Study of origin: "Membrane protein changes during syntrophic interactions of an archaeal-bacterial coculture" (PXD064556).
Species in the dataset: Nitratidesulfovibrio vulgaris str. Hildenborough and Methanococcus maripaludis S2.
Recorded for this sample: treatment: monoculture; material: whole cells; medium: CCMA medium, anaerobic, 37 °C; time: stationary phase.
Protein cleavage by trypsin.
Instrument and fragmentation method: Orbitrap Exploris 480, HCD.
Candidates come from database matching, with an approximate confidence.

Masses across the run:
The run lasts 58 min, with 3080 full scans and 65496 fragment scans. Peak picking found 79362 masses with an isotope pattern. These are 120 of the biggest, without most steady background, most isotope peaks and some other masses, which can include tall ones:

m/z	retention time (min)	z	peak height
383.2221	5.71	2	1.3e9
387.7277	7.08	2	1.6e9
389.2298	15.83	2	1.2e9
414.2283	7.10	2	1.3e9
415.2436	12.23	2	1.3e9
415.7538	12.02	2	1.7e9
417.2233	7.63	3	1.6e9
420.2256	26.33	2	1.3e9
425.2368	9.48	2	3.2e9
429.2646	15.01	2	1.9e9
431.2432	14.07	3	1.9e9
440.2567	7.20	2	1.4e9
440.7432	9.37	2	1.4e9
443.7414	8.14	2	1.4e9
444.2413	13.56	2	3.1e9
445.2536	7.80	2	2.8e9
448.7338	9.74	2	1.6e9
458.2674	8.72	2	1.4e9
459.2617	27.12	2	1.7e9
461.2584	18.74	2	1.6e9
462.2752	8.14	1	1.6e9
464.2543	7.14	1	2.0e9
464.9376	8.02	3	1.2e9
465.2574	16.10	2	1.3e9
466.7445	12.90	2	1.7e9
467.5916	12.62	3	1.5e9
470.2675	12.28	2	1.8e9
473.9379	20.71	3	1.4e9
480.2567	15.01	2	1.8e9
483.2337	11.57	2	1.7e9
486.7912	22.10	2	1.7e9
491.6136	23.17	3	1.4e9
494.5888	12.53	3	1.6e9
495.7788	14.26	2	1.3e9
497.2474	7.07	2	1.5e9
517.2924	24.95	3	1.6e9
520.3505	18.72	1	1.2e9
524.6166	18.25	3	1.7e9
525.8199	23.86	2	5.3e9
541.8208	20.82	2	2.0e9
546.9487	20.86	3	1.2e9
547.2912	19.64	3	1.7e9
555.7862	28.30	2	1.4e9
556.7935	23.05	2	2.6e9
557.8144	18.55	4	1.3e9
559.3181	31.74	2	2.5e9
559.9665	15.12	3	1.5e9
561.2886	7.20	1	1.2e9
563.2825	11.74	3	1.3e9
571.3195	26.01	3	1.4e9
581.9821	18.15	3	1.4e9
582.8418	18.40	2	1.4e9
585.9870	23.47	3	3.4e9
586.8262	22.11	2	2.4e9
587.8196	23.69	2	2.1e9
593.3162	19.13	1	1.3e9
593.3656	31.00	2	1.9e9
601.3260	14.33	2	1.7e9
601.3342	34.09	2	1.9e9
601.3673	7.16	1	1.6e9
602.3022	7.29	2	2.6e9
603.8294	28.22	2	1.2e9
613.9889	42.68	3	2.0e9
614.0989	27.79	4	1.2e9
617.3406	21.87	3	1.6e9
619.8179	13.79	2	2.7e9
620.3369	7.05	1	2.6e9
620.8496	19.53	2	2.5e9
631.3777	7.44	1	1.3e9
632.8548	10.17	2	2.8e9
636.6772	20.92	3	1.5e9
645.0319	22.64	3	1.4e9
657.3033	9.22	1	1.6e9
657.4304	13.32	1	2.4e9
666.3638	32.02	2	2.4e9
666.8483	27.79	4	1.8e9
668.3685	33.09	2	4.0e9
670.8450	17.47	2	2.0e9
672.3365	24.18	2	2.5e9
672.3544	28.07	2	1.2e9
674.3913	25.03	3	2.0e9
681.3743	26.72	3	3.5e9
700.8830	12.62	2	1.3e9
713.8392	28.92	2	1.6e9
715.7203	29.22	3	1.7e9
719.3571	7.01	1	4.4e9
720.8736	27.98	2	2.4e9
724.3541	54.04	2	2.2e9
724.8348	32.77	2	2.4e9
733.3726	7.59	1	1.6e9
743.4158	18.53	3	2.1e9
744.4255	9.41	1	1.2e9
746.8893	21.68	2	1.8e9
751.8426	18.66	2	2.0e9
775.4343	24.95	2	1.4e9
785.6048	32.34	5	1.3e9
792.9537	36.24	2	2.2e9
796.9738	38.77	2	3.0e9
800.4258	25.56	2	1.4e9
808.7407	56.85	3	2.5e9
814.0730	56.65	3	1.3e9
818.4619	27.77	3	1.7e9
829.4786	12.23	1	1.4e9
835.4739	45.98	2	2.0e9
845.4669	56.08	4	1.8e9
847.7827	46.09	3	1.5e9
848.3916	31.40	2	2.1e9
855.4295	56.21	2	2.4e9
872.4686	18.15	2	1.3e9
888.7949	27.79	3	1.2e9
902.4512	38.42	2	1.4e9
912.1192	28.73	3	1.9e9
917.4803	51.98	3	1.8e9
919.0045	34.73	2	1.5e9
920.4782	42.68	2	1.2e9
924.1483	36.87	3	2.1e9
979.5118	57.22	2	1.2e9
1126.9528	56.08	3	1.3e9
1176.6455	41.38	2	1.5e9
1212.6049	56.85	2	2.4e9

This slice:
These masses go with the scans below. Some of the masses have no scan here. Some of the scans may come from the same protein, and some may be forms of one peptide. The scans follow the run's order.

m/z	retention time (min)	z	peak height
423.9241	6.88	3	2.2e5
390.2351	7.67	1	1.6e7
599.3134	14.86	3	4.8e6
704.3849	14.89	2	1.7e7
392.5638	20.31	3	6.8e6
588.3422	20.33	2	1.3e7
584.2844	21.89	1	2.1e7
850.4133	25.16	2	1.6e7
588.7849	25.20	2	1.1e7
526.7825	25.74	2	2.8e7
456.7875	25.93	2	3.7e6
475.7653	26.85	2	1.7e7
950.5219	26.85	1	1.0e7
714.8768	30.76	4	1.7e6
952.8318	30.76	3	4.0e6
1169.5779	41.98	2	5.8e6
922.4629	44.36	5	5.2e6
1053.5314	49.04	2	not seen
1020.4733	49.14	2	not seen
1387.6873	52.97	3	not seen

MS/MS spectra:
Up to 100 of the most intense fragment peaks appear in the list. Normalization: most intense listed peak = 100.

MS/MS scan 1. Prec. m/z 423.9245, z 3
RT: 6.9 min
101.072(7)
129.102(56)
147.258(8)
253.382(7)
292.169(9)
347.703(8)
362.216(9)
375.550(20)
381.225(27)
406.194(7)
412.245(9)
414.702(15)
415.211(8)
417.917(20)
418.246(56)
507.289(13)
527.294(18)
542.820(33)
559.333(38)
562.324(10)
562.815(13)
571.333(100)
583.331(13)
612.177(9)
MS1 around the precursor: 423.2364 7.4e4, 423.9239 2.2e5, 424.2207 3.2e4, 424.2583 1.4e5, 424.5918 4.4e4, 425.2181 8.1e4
Peak identities: no assignments
Possible peptides: no confident match

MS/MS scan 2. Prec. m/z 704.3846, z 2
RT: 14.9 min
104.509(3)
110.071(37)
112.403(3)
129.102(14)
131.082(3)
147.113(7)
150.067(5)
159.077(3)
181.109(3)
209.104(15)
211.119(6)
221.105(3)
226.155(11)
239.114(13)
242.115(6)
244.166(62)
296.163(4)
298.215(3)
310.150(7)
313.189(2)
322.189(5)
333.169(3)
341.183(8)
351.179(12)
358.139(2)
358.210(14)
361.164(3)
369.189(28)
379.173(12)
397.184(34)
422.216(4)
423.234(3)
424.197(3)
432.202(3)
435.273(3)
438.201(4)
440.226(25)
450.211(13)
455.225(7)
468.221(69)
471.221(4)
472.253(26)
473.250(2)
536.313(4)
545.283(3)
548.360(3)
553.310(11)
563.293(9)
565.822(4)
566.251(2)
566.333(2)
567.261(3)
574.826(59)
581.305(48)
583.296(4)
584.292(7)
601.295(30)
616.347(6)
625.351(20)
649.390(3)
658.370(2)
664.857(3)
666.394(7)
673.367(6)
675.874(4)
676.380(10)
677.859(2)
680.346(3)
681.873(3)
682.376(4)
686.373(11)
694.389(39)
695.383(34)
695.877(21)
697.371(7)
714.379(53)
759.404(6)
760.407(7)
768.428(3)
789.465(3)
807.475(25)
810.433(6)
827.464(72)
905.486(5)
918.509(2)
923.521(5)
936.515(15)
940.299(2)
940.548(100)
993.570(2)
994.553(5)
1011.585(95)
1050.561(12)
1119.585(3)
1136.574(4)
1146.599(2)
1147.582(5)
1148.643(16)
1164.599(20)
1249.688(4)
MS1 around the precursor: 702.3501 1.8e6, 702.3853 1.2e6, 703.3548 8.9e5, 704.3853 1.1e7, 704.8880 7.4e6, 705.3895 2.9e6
Peak identities: no assignments
Possible peptides: unassigned

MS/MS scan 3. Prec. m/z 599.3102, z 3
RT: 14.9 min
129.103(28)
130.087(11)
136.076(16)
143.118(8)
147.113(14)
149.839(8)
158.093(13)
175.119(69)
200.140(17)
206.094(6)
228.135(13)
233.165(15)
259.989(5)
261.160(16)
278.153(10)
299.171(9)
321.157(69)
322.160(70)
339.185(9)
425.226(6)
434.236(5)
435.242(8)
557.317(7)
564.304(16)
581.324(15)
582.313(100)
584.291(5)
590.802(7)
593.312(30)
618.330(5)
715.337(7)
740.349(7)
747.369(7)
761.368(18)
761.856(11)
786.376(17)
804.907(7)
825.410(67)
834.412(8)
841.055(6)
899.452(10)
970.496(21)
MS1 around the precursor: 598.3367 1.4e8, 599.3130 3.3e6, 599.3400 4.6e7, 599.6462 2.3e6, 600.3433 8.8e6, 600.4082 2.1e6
Peak identities: no assignments
Possible peptides: none found

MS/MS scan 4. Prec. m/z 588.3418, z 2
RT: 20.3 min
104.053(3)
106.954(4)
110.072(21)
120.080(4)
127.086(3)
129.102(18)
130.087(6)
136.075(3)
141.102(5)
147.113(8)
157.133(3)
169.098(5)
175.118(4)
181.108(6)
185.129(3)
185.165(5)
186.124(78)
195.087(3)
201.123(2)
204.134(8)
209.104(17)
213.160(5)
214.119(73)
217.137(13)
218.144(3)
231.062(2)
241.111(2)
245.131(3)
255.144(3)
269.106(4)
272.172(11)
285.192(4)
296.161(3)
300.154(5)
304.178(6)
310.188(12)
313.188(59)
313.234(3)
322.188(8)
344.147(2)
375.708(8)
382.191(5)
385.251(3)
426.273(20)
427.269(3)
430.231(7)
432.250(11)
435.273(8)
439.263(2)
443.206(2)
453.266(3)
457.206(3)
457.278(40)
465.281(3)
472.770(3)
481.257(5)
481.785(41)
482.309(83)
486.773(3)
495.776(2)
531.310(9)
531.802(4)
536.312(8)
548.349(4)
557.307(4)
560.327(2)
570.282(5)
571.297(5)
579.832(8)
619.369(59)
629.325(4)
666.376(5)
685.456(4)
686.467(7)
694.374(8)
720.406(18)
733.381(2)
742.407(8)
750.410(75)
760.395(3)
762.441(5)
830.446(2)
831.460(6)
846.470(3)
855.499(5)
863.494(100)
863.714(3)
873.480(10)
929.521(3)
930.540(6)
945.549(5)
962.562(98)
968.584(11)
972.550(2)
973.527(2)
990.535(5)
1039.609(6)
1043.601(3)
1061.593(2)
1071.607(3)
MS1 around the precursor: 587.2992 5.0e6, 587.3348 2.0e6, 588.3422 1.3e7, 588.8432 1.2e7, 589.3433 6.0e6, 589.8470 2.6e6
Peak identities: 175.118 [y1+] | 272.172 [y2+] | 482.309 [y4+] | 619.369 [y5+] | 310.188 [y5++] | 750.410 [y6+] | 375.708 [y6++] | 863.494 [y7+] | 432.250 [y7++] | 962.562 [y8+] | 481.785 [y8++] | 214.119 [b2+] | 313.188 [b3+] | 426.273 [b4+] | 557.307 [b5+] | 694.374 [b6+] | 255.144 [y2-NH3+] | 465.281 [y4-NH3+] | 733.381 [y6-NH3+] | 846.470 [y7-NH3+] | 296.161 [b3-NH3+] | 186.124 [a2+] | 285.192 [a3+] | 666.376 [a6+] | 579.832 [prec-NH3++] | 185.165 [int VI-CO] | 213.160 [int VI] | 217.137 [int IM-CO] | 241.111 [int MH-CO] | 245.131 [int IM] | 269.106 [int MH] | 382.191 [int IMH] | 481.257 [int VIMH] | 104.053 [M immonium] | 110.072 [H immonium]
Possible peptides:
* NVVIMHPLPR: 99%
Source protein: Aspartate carbamoyltransferase catalytic subunit (pyrB, Q6LWQ0)
Another precursor seems to contribute: HALLLGDPGVGK (2+), giving 147.113 [y1+] | 204.134 [y2+] | 209.104 [b2+] | 322.188 [b3+] | 435.273 [b4+] | 457.278 [y5+] | 629.325 [y7+] | 720.406 [b7+] | 742.407 [y8+] | 855.499 [y9+] | 968.584 [y10+] | 1039.609 [y11+]

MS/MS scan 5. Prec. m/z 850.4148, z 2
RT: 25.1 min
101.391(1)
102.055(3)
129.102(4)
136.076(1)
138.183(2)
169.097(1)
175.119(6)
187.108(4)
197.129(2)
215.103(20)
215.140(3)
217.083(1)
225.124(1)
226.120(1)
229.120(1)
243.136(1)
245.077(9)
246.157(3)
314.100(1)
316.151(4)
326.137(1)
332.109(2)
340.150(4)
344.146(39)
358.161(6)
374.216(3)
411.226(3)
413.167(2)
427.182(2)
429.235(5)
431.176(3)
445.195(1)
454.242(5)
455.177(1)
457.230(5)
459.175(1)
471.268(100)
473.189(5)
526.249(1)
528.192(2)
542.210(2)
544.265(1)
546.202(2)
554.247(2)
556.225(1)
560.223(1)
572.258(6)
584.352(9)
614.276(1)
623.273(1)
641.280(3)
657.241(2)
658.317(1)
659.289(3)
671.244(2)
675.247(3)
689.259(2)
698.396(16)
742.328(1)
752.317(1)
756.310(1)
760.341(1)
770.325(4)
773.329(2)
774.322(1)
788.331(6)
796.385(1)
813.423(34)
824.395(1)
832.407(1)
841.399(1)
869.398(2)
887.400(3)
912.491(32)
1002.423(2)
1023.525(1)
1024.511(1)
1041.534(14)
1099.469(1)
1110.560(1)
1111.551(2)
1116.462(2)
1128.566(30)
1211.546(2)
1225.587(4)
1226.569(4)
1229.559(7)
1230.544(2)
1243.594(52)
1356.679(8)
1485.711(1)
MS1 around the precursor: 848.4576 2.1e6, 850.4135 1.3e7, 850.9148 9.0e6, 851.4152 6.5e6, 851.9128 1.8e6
Peak identities: 175.119 [y1+] | 246.157 [y2+] | 374.216 [y3+] | 471.268 [y4+] | 584.352 [y5+] | 698.396 [y6+] | 813.423 [y7+] | 912.491 [y8+] | 1041.534 [y9+] | 1128.566 [y10+] | 1243.594 [y11+] | 1356.679 [y12+] | 1485.711 [y13+] | 215.103 [b2+] | 344.146 [b3+] | 457.230 [b4+] | 572.258 [b5+] | 659.289 [b6+] | 788.331 [b7+] | 887.400 [b8+] | 1002.423 [b9+] | 1116.462 [b10+] | 1229.559 [b11+] | 454.242 [y4-NH3+] | 1023.525 [y9-H2O+] | 1024.511 [y9-NH3+] | 1110.560 [y10-H2O+] | 1225.587 [y11-H2O+] | 1226.569 [y11-NH3+] | 326.137 [b3-H2O+] | 554.247 [b5-H2O+] | 641.280 [b6-H2O+] | 770.325 [b7-H2O+] | 869.398 [b8-H2O+] | 1211.546 [b11-H2O+] | 187.108 [a2+] | 316.151 [a3+] | 429.235 [a4+] | 544.265 [a5+] | 760.341 [a7+] | 841.399 [prec-H2O++] | 215.140 [int EI-CO] | 217.083 [int SE] | 225.124 [int EI-H2O] | 226.120 [int PQ] | 229.120 [int ID] | 243.136 [int EI] | 245.077 [int DE] | 314.100 [int DSE-H2O] | 332.109 [int DSE] | 340.150 [int DEI-H2O] | 358.161 [int DEI] | 431.176 [int DSEV] | 445.195 [int EIDS] | 473.189 [int DEID] | 102.055 [E immonium]
Possible peptides:
* VDEIDSEVDNIPQAR: 99%
Source protein: Aspartate carbamoyltransferase catalytic subunit (pyrB, Q6LWQ0)

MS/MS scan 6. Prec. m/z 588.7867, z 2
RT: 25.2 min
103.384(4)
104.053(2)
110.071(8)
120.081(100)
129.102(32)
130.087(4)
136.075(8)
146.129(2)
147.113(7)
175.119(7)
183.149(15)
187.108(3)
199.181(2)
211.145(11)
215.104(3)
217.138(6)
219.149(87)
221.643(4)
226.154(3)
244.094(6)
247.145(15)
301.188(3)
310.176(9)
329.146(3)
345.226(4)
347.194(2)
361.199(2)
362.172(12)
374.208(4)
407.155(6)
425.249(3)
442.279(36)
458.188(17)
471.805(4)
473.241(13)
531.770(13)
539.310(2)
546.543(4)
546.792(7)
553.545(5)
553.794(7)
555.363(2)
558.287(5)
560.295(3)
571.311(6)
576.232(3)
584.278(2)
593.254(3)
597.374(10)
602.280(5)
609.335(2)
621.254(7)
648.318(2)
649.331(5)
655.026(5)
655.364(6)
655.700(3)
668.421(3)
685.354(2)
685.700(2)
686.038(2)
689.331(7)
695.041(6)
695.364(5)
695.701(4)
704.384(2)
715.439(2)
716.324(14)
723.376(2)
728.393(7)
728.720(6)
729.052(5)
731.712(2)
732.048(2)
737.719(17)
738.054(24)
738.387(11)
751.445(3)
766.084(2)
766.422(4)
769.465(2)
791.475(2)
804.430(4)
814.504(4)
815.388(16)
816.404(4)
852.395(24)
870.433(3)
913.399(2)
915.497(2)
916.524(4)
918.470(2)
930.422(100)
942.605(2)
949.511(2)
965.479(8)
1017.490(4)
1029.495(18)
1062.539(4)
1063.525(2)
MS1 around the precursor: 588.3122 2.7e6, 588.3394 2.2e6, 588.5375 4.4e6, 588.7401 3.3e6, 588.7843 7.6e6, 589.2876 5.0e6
Peak identities: 147.113 [y1+] | 310.176 [y2+] | 473.241 [y3+] | 602.280 [y4+] | 716.324 [y5+] | 815.388 [y6+] | 930.422 [y7+] | 1029.495 [y8+] | 247.145 [b2+] | 362.172 [b3+] | 129.102 [y1-H2O+] | 130.087 [y1-NH3+] | 584.278 [y4-H2O+] | 913.399 [y7-NH3+] | 219.149 [a2+] | 187.108 [int VD-CO] | 215.104 [int VD] | 244.094 [int NE] | 329.146 [int DVN] | 407.155 [int NEY] | 458.188 [int DVNE] | 120.081 [F immonium] | 136.075 [Y immonium]
Possible peptides:
* FVDVNEYYK: 99%
Source protein: Aspartate carbamoyltransferase catalytic subunit (pyrB, Q6LWQ0)

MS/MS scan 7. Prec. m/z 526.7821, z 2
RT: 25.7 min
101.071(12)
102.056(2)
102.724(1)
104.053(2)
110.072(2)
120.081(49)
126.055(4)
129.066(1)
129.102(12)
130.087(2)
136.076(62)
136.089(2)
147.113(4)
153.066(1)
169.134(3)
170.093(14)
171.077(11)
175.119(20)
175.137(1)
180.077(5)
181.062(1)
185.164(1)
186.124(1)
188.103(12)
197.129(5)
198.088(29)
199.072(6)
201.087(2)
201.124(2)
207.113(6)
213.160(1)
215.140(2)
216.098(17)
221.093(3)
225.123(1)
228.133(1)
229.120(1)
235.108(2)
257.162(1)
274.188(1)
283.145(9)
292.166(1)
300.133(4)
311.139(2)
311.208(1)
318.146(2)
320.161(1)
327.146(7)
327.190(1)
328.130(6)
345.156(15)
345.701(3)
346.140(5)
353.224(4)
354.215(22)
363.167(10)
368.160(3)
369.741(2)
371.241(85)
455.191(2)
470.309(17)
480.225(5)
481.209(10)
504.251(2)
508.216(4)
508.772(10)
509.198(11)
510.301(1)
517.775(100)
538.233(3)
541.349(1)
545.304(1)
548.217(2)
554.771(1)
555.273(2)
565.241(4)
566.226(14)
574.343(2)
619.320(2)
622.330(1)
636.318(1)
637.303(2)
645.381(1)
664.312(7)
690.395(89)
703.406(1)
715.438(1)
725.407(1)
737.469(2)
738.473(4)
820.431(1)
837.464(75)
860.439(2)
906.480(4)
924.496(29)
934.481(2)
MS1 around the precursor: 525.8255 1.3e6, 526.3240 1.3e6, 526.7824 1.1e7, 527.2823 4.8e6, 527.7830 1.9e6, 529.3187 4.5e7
Peak identities: 175.119 [y1+] | 274.188 [y2+] | 371.241 [y3+] | 470.309 [y4+] | 690.395 [y6+] | 345.701 [y6++] | 837.464 [y7+] | 924.496 [y8+] | 216.098 [b2+] | 363.167 [b3+] | 257.162 [y2-NH3+] | 354.215 [y3-NH3+] | 510.301 [y5-NH3+] | 820.431 [y7-NH3+] | 906.480 [y8-H2O+] | 198.088 [b2-H2O+] | 199.072 [b2-NH3+] | 345.156 [b3-H2O+] | 346.140 [b3-NH3+] | 508.216 [b4-H2O+] | 565.241 [b5-H2O+] | 566.226 [b5-NH3+] | 664.312 [b6-H2O+] | 860.439 [b8-H2O+] | 101.071 [a1+] | 188.103 [a2+] | 517.775 [prec-H2O++] | 169.134 [int VP-CO] | 197.129 [int VP] | 207.113 [int SF-CO] | 221.093 [int YG] | 235.108 [int SF] | 283.145 [int FY-CO] | 311.139 [int FY] | 320.161 [int YGV] | 368.160 [int FYG] | 455.191 [int SFYG] | 120.081 [F immonium] | 136.076 [Y immonium]
Possible peptides:
* QSFYGVPVR: 99%
Source protein: Aspartate carbamoyltransferase catalytic subunit (pyrB, Q6LWQ0)

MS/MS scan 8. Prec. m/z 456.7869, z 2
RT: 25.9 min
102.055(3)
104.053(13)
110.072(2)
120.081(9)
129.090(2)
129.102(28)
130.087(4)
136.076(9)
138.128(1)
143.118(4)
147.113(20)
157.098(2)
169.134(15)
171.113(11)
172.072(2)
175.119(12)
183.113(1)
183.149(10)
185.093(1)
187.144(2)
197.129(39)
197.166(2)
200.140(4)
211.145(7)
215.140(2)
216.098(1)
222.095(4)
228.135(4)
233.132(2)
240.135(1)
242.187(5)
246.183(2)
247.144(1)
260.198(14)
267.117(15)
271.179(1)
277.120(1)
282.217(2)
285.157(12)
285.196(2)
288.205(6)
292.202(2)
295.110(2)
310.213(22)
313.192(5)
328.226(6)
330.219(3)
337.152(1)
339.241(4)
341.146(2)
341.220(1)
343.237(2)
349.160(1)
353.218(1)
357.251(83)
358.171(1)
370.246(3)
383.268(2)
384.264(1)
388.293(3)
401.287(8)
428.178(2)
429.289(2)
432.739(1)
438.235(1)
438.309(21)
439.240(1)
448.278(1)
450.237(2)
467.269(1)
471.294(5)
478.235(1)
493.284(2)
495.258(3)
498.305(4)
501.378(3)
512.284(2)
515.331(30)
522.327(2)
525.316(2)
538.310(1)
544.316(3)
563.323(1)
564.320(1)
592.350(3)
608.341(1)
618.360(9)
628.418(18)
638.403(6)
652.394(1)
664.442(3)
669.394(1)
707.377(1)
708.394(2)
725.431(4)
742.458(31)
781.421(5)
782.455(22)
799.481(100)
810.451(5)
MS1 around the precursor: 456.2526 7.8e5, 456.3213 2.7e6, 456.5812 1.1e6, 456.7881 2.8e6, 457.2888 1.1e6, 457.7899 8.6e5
Peak identities: no assignments
Possible peptides: unassigned

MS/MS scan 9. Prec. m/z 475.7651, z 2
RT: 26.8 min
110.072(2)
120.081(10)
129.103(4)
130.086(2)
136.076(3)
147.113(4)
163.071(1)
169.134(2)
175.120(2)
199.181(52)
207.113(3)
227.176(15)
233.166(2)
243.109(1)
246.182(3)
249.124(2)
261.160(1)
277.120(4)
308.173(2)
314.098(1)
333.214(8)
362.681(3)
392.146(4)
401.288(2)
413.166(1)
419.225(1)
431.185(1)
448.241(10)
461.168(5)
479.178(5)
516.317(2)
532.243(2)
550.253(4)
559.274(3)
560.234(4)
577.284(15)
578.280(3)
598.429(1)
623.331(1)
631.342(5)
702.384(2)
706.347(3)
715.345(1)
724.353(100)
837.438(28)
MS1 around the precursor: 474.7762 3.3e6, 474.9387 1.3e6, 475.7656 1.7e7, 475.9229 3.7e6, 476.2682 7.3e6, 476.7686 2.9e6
Peak identities: 147.113 [y1+] | 246.182 [y2+] | 333.214 [y3+] | 448.241 [y4+] | 577.284 [y5+] | 724.353 [y6+] | 362.681 [y6++] | 837.438 [y7+] | 419.225 [y7++] | 227.176 [b2+] | 129.103 [y1-H2O+] | 130.086 [y1-NH3+] | 559.274 [y5-H2O+] | 706.347 [y6-H2O+] | 199.181 [a2+] | 233.166 [int LF-CO] | 249.124 [int FE-CO] | 261.160 [int LF] | 277.120 [int FE] | 392.146 [int FED] | 479.178 [int FEDS] | 120.081 [F immonium]
Possible peptides:
* LLFEDSVK: 99%
Source protein: Aspartate carbamoyltransferase catalytic subunit (pyrB, Q6LWQ0)

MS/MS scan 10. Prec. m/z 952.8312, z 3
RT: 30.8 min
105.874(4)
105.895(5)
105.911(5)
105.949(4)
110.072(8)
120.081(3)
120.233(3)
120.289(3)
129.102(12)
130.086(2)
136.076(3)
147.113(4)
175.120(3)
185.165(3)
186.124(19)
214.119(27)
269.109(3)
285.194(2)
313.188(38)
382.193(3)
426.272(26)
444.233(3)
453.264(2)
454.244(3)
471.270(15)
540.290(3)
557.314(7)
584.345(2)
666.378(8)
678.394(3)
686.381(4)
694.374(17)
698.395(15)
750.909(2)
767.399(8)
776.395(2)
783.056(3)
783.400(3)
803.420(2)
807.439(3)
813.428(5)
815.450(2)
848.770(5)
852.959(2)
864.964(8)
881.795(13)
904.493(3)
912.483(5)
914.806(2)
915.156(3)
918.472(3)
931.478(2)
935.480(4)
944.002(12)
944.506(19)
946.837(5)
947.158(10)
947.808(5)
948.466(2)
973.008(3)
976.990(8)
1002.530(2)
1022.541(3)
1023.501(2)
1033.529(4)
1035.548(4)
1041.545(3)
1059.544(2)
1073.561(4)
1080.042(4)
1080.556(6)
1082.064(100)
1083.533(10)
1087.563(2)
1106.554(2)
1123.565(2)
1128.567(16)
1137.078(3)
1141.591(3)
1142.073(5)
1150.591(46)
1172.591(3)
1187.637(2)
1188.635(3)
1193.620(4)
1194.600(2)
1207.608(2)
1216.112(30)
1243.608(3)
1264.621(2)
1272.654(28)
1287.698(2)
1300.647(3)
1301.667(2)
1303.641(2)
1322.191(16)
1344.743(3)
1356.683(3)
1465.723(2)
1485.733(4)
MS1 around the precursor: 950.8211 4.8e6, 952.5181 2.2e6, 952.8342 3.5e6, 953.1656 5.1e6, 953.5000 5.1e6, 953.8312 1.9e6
Against scan 5, this peptide measures about 1156.66 Da heavier. Shared peaks include that scan's y6+, y7+, y8+, y9+, y10+, y11+, y12+ and y13+.
Peak identities: 175.120 [y1+] | 471.270 [y4+] | 584.345 [y5+] | 698.395 [y6+] | 813.428 [y7+] | 912.483 [y8+] | 1041.545 [y9+] | 1128.567 [y10+] | 1243.608 [y11+] | 1356.683 [y12+] | 1485.733 [y13+] | 976.990 [y17++] | 1033.529 [y18++] | 1082.064 [y19++] | 1150.591 [y20++] | 1216.112 [y21++] | 1272.654 [y22++] | 848.770 [y22+++] | 1322.191 [y23++] | 881.795 [y23+++] | 214.119 [b2+] | 313.188 [b3+] | 426.272 [b4+] | 557.314 [b5+] | 694.374 [b6+] | 904.493 [b8+] | 686.381 [b12++] | 750.909 [b13++] | 807.439 [b14++] | 864.964 [b15++] | 973.008 [b17++] | 1022.541 [b18++] | 1080.042 [b19++] | 1137.078 [b20++] | 1193.620 [b21++] | 454.244 [y4-NH3+] | 1073.561 [y19-NH3++] | 1141.591 [y20-H2O++] | 1142.073 [y20-NH3++] | 1207.608 [y21-NH3++] | 540.290 [b5-NH3+] | 186.124 [a2+] | 285.194 [a3+] | 666.378 [a6+] | 946.837 [prec-H2O+++] | 947.158 [prec-NH3+++] | 269.109 [int MH] | 382.193 [int IMH] | 678.394 [int PLPRVD] | 110.072 [H immonium]
Possible peptides:
* NVVIMHPLPRVDEIDSEVDNIPQAR: 99%
Source protein: Aspartate carbamoyltransferase catalytic subunit (pyrB, Q6LWQ0)

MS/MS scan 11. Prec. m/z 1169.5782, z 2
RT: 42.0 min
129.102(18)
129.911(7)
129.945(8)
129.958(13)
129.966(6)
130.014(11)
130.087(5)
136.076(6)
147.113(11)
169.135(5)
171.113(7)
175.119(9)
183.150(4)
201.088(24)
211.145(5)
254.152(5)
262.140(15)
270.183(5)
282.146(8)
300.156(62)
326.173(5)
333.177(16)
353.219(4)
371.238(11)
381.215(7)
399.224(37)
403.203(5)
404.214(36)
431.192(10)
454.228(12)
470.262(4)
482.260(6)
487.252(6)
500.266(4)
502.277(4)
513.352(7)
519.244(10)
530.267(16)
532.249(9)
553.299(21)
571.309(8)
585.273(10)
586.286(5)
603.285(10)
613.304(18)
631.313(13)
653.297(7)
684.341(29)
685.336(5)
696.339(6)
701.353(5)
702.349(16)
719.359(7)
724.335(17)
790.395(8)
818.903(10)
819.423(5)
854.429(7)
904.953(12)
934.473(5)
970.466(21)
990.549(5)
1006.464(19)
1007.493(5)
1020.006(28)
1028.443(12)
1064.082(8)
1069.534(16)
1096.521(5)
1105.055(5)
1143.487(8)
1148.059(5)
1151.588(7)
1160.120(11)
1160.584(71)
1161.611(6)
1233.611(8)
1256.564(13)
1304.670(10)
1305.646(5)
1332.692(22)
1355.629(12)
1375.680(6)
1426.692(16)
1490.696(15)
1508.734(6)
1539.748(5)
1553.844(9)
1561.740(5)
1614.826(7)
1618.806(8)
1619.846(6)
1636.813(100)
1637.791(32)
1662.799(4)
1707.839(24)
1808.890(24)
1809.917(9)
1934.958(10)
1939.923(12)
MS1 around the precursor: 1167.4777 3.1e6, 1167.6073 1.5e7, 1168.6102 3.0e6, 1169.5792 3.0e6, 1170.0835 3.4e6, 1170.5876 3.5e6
Peak identities: no assignments
Possible peptides: none found

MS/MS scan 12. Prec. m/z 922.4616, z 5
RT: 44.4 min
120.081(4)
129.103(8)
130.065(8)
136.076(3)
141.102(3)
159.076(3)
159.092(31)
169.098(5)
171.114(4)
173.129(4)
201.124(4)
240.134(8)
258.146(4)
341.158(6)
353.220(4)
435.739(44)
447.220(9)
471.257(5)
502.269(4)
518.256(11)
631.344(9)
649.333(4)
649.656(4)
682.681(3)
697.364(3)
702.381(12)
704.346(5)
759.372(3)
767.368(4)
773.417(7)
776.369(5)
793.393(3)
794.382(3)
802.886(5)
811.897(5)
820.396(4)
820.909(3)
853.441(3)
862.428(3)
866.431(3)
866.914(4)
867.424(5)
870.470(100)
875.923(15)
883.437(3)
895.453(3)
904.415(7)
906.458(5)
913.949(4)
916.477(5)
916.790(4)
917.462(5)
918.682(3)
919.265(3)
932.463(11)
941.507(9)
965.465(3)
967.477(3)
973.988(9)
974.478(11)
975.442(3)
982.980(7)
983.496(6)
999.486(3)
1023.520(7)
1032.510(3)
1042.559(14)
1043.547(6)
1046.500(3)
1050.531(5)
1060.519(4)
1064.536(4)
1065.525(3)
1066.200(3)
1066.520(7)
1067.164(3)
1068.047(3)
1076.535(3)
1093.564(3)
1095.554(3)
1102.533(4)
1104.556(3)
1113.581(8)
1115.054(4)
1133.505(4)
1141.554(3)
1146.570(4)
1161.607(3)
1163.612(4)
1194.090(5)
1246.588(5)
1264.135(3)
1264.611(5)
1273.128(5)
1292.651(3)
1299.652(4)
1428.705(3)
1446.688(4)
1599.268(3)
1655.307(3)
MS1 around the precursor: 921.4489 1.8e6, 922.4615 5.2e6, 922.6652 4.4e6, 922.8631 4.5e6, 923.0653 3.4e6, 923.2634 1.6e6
Peak identities: no assignments
Possible peptides: unidentified

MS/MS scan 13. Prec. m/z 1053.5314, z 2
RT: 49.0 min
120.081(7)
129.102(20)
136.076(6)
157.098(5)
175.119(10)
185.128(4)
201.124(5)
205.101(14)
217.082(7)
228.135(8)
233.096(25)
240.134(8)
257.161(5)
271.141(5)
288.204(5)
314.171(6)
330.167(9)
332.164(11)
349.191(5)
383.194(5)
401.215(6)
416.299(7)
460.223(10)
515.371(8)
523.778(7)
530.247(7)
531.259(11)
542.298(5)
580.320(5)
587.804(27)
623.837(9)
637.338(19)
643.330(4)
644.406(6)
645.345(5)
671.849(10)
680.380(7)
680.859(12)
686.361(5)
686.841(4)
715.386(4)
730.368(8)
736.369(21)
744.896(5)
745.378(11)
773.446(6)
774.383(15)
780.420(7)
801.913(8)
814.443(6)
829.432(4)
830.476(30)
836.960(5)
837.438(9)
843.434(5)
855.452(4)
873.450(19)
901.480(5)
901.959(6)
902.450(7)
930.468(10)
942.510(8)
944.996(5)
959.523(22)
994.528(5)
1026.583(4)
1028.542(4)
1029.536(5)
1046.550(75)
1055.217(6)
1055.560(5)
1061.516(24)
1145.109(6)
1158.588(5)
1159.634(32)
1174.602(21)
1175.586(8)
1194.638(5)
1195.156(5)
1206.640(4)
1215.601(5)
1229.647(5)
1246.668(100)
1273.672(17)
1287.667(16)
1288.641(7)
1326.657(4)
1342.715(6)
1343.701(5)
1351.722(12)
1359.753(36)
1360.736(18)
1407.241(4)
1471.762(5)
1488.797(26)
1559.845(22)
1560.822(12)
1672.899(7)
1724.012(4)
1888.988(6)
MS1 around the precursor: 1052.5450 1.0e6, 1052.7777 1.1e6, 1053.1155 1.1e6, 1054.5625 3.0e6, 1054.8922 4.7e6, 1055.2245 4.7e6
Peak identities: no assignments
Possible peptides: unknown

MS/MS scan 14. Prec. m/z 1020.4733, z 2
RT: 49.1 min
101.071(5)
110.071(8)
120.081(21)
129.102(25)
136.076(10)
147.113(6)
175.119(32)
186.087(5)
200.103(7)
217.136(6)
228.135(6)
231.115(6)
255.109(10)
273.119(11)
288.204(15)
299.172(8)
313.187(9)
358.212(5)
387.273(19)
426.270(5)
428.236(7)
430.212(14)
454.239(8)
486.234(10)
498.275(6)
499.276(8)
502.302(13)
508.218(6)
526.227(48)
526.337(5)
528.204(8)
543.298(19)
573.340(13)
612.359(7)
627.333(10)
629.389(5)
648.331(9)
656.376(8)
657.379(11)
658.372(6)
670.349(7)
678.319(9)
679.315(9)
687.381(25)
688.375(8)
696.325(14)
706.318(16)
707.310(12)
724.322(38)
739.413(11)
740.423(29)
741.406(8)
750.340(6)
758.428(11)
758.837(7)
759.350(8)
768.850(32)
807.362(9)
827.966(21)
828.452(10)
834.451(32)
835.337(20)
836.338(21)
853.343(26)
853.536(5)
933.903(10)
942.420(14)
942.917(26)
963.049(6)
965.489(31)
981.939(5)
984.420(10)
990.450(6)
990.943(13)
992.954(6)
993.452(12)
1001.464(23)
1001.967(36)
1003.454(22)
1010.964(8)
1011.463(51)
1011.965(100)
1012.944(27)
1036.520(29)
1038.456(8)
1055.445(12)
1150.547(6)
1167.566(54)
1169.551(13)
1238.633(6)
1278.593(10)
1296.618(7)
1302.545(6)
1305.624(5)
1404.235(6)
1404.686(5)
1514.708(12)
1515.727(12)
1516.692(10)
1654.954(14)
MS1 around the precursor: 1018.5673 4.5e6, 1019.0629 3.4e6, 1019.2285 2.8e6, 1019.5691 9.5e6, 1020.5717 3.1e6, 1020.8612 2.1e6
Peak identities: no assignments
Possible peptides: no confident match

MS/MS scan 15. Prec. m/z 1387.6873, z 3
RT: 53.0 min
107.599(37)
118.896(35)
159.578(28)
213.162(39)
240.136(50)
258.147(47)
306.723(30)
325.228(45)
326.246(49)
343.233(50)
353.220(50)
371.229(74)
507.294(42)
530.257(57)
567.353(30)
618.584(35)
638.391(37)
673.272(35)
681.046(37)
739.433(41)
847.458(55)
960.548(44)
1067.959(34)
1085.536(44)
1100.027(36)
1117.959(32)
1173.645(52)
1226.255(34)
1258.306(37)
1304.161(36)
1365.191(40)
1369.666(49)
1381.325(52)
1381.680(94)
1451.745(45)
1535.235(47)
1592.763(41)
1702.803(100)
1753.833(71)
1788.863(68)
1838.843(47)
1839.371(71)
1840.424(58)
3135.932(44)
Peak identities: no assignments
Possible peptides: none found

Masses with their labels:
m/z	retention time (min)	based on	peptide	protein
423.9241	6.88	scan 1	unknown	-
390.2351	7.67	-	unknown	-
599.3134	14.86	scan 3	unknown	-
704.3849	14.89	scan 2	unknown	-
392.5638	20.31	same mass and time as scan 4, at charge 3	NVVIMHPLPR	pyrB
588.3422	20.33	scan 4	NVVIMHPLPR	pyrB
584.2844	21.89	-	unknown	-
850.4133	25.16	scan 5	VDEIDSEVDNIPQAR	pyrB
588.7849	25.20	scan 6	FVDVNEYYK	pyrB
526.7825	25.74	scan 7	QSFYGVPVR	pyrB
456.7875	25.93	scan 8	unknown	-
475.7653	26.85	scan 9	LLFEDSVK	pyrB
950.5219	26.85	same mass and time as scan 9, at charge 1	LLFEDSVK	pyrB
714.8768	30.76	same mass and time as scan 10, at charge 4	NVVIMHPLPRVDEIDSEVDNIPQAR	pyrB
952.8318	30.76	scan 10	NVVIMHPLPRVDEIDSEVDNIPQAR	pyrB
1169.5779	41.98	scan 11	unknown	-
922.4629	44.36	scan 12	unknown	-
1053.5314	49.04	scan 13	unknown	-
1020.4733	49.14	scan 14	unknown	-
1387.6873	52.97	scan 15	unknown	-

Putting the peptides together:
- Scans 4, 5, 6, 7, 9 and 10: 6 peptides of Aspartate carbamoyltransferase catalytic subunit (pyrB, Q6LWQ0). These scans cover residues 229-237, 253-277, 281-289 and 295-302 of its 302 residues.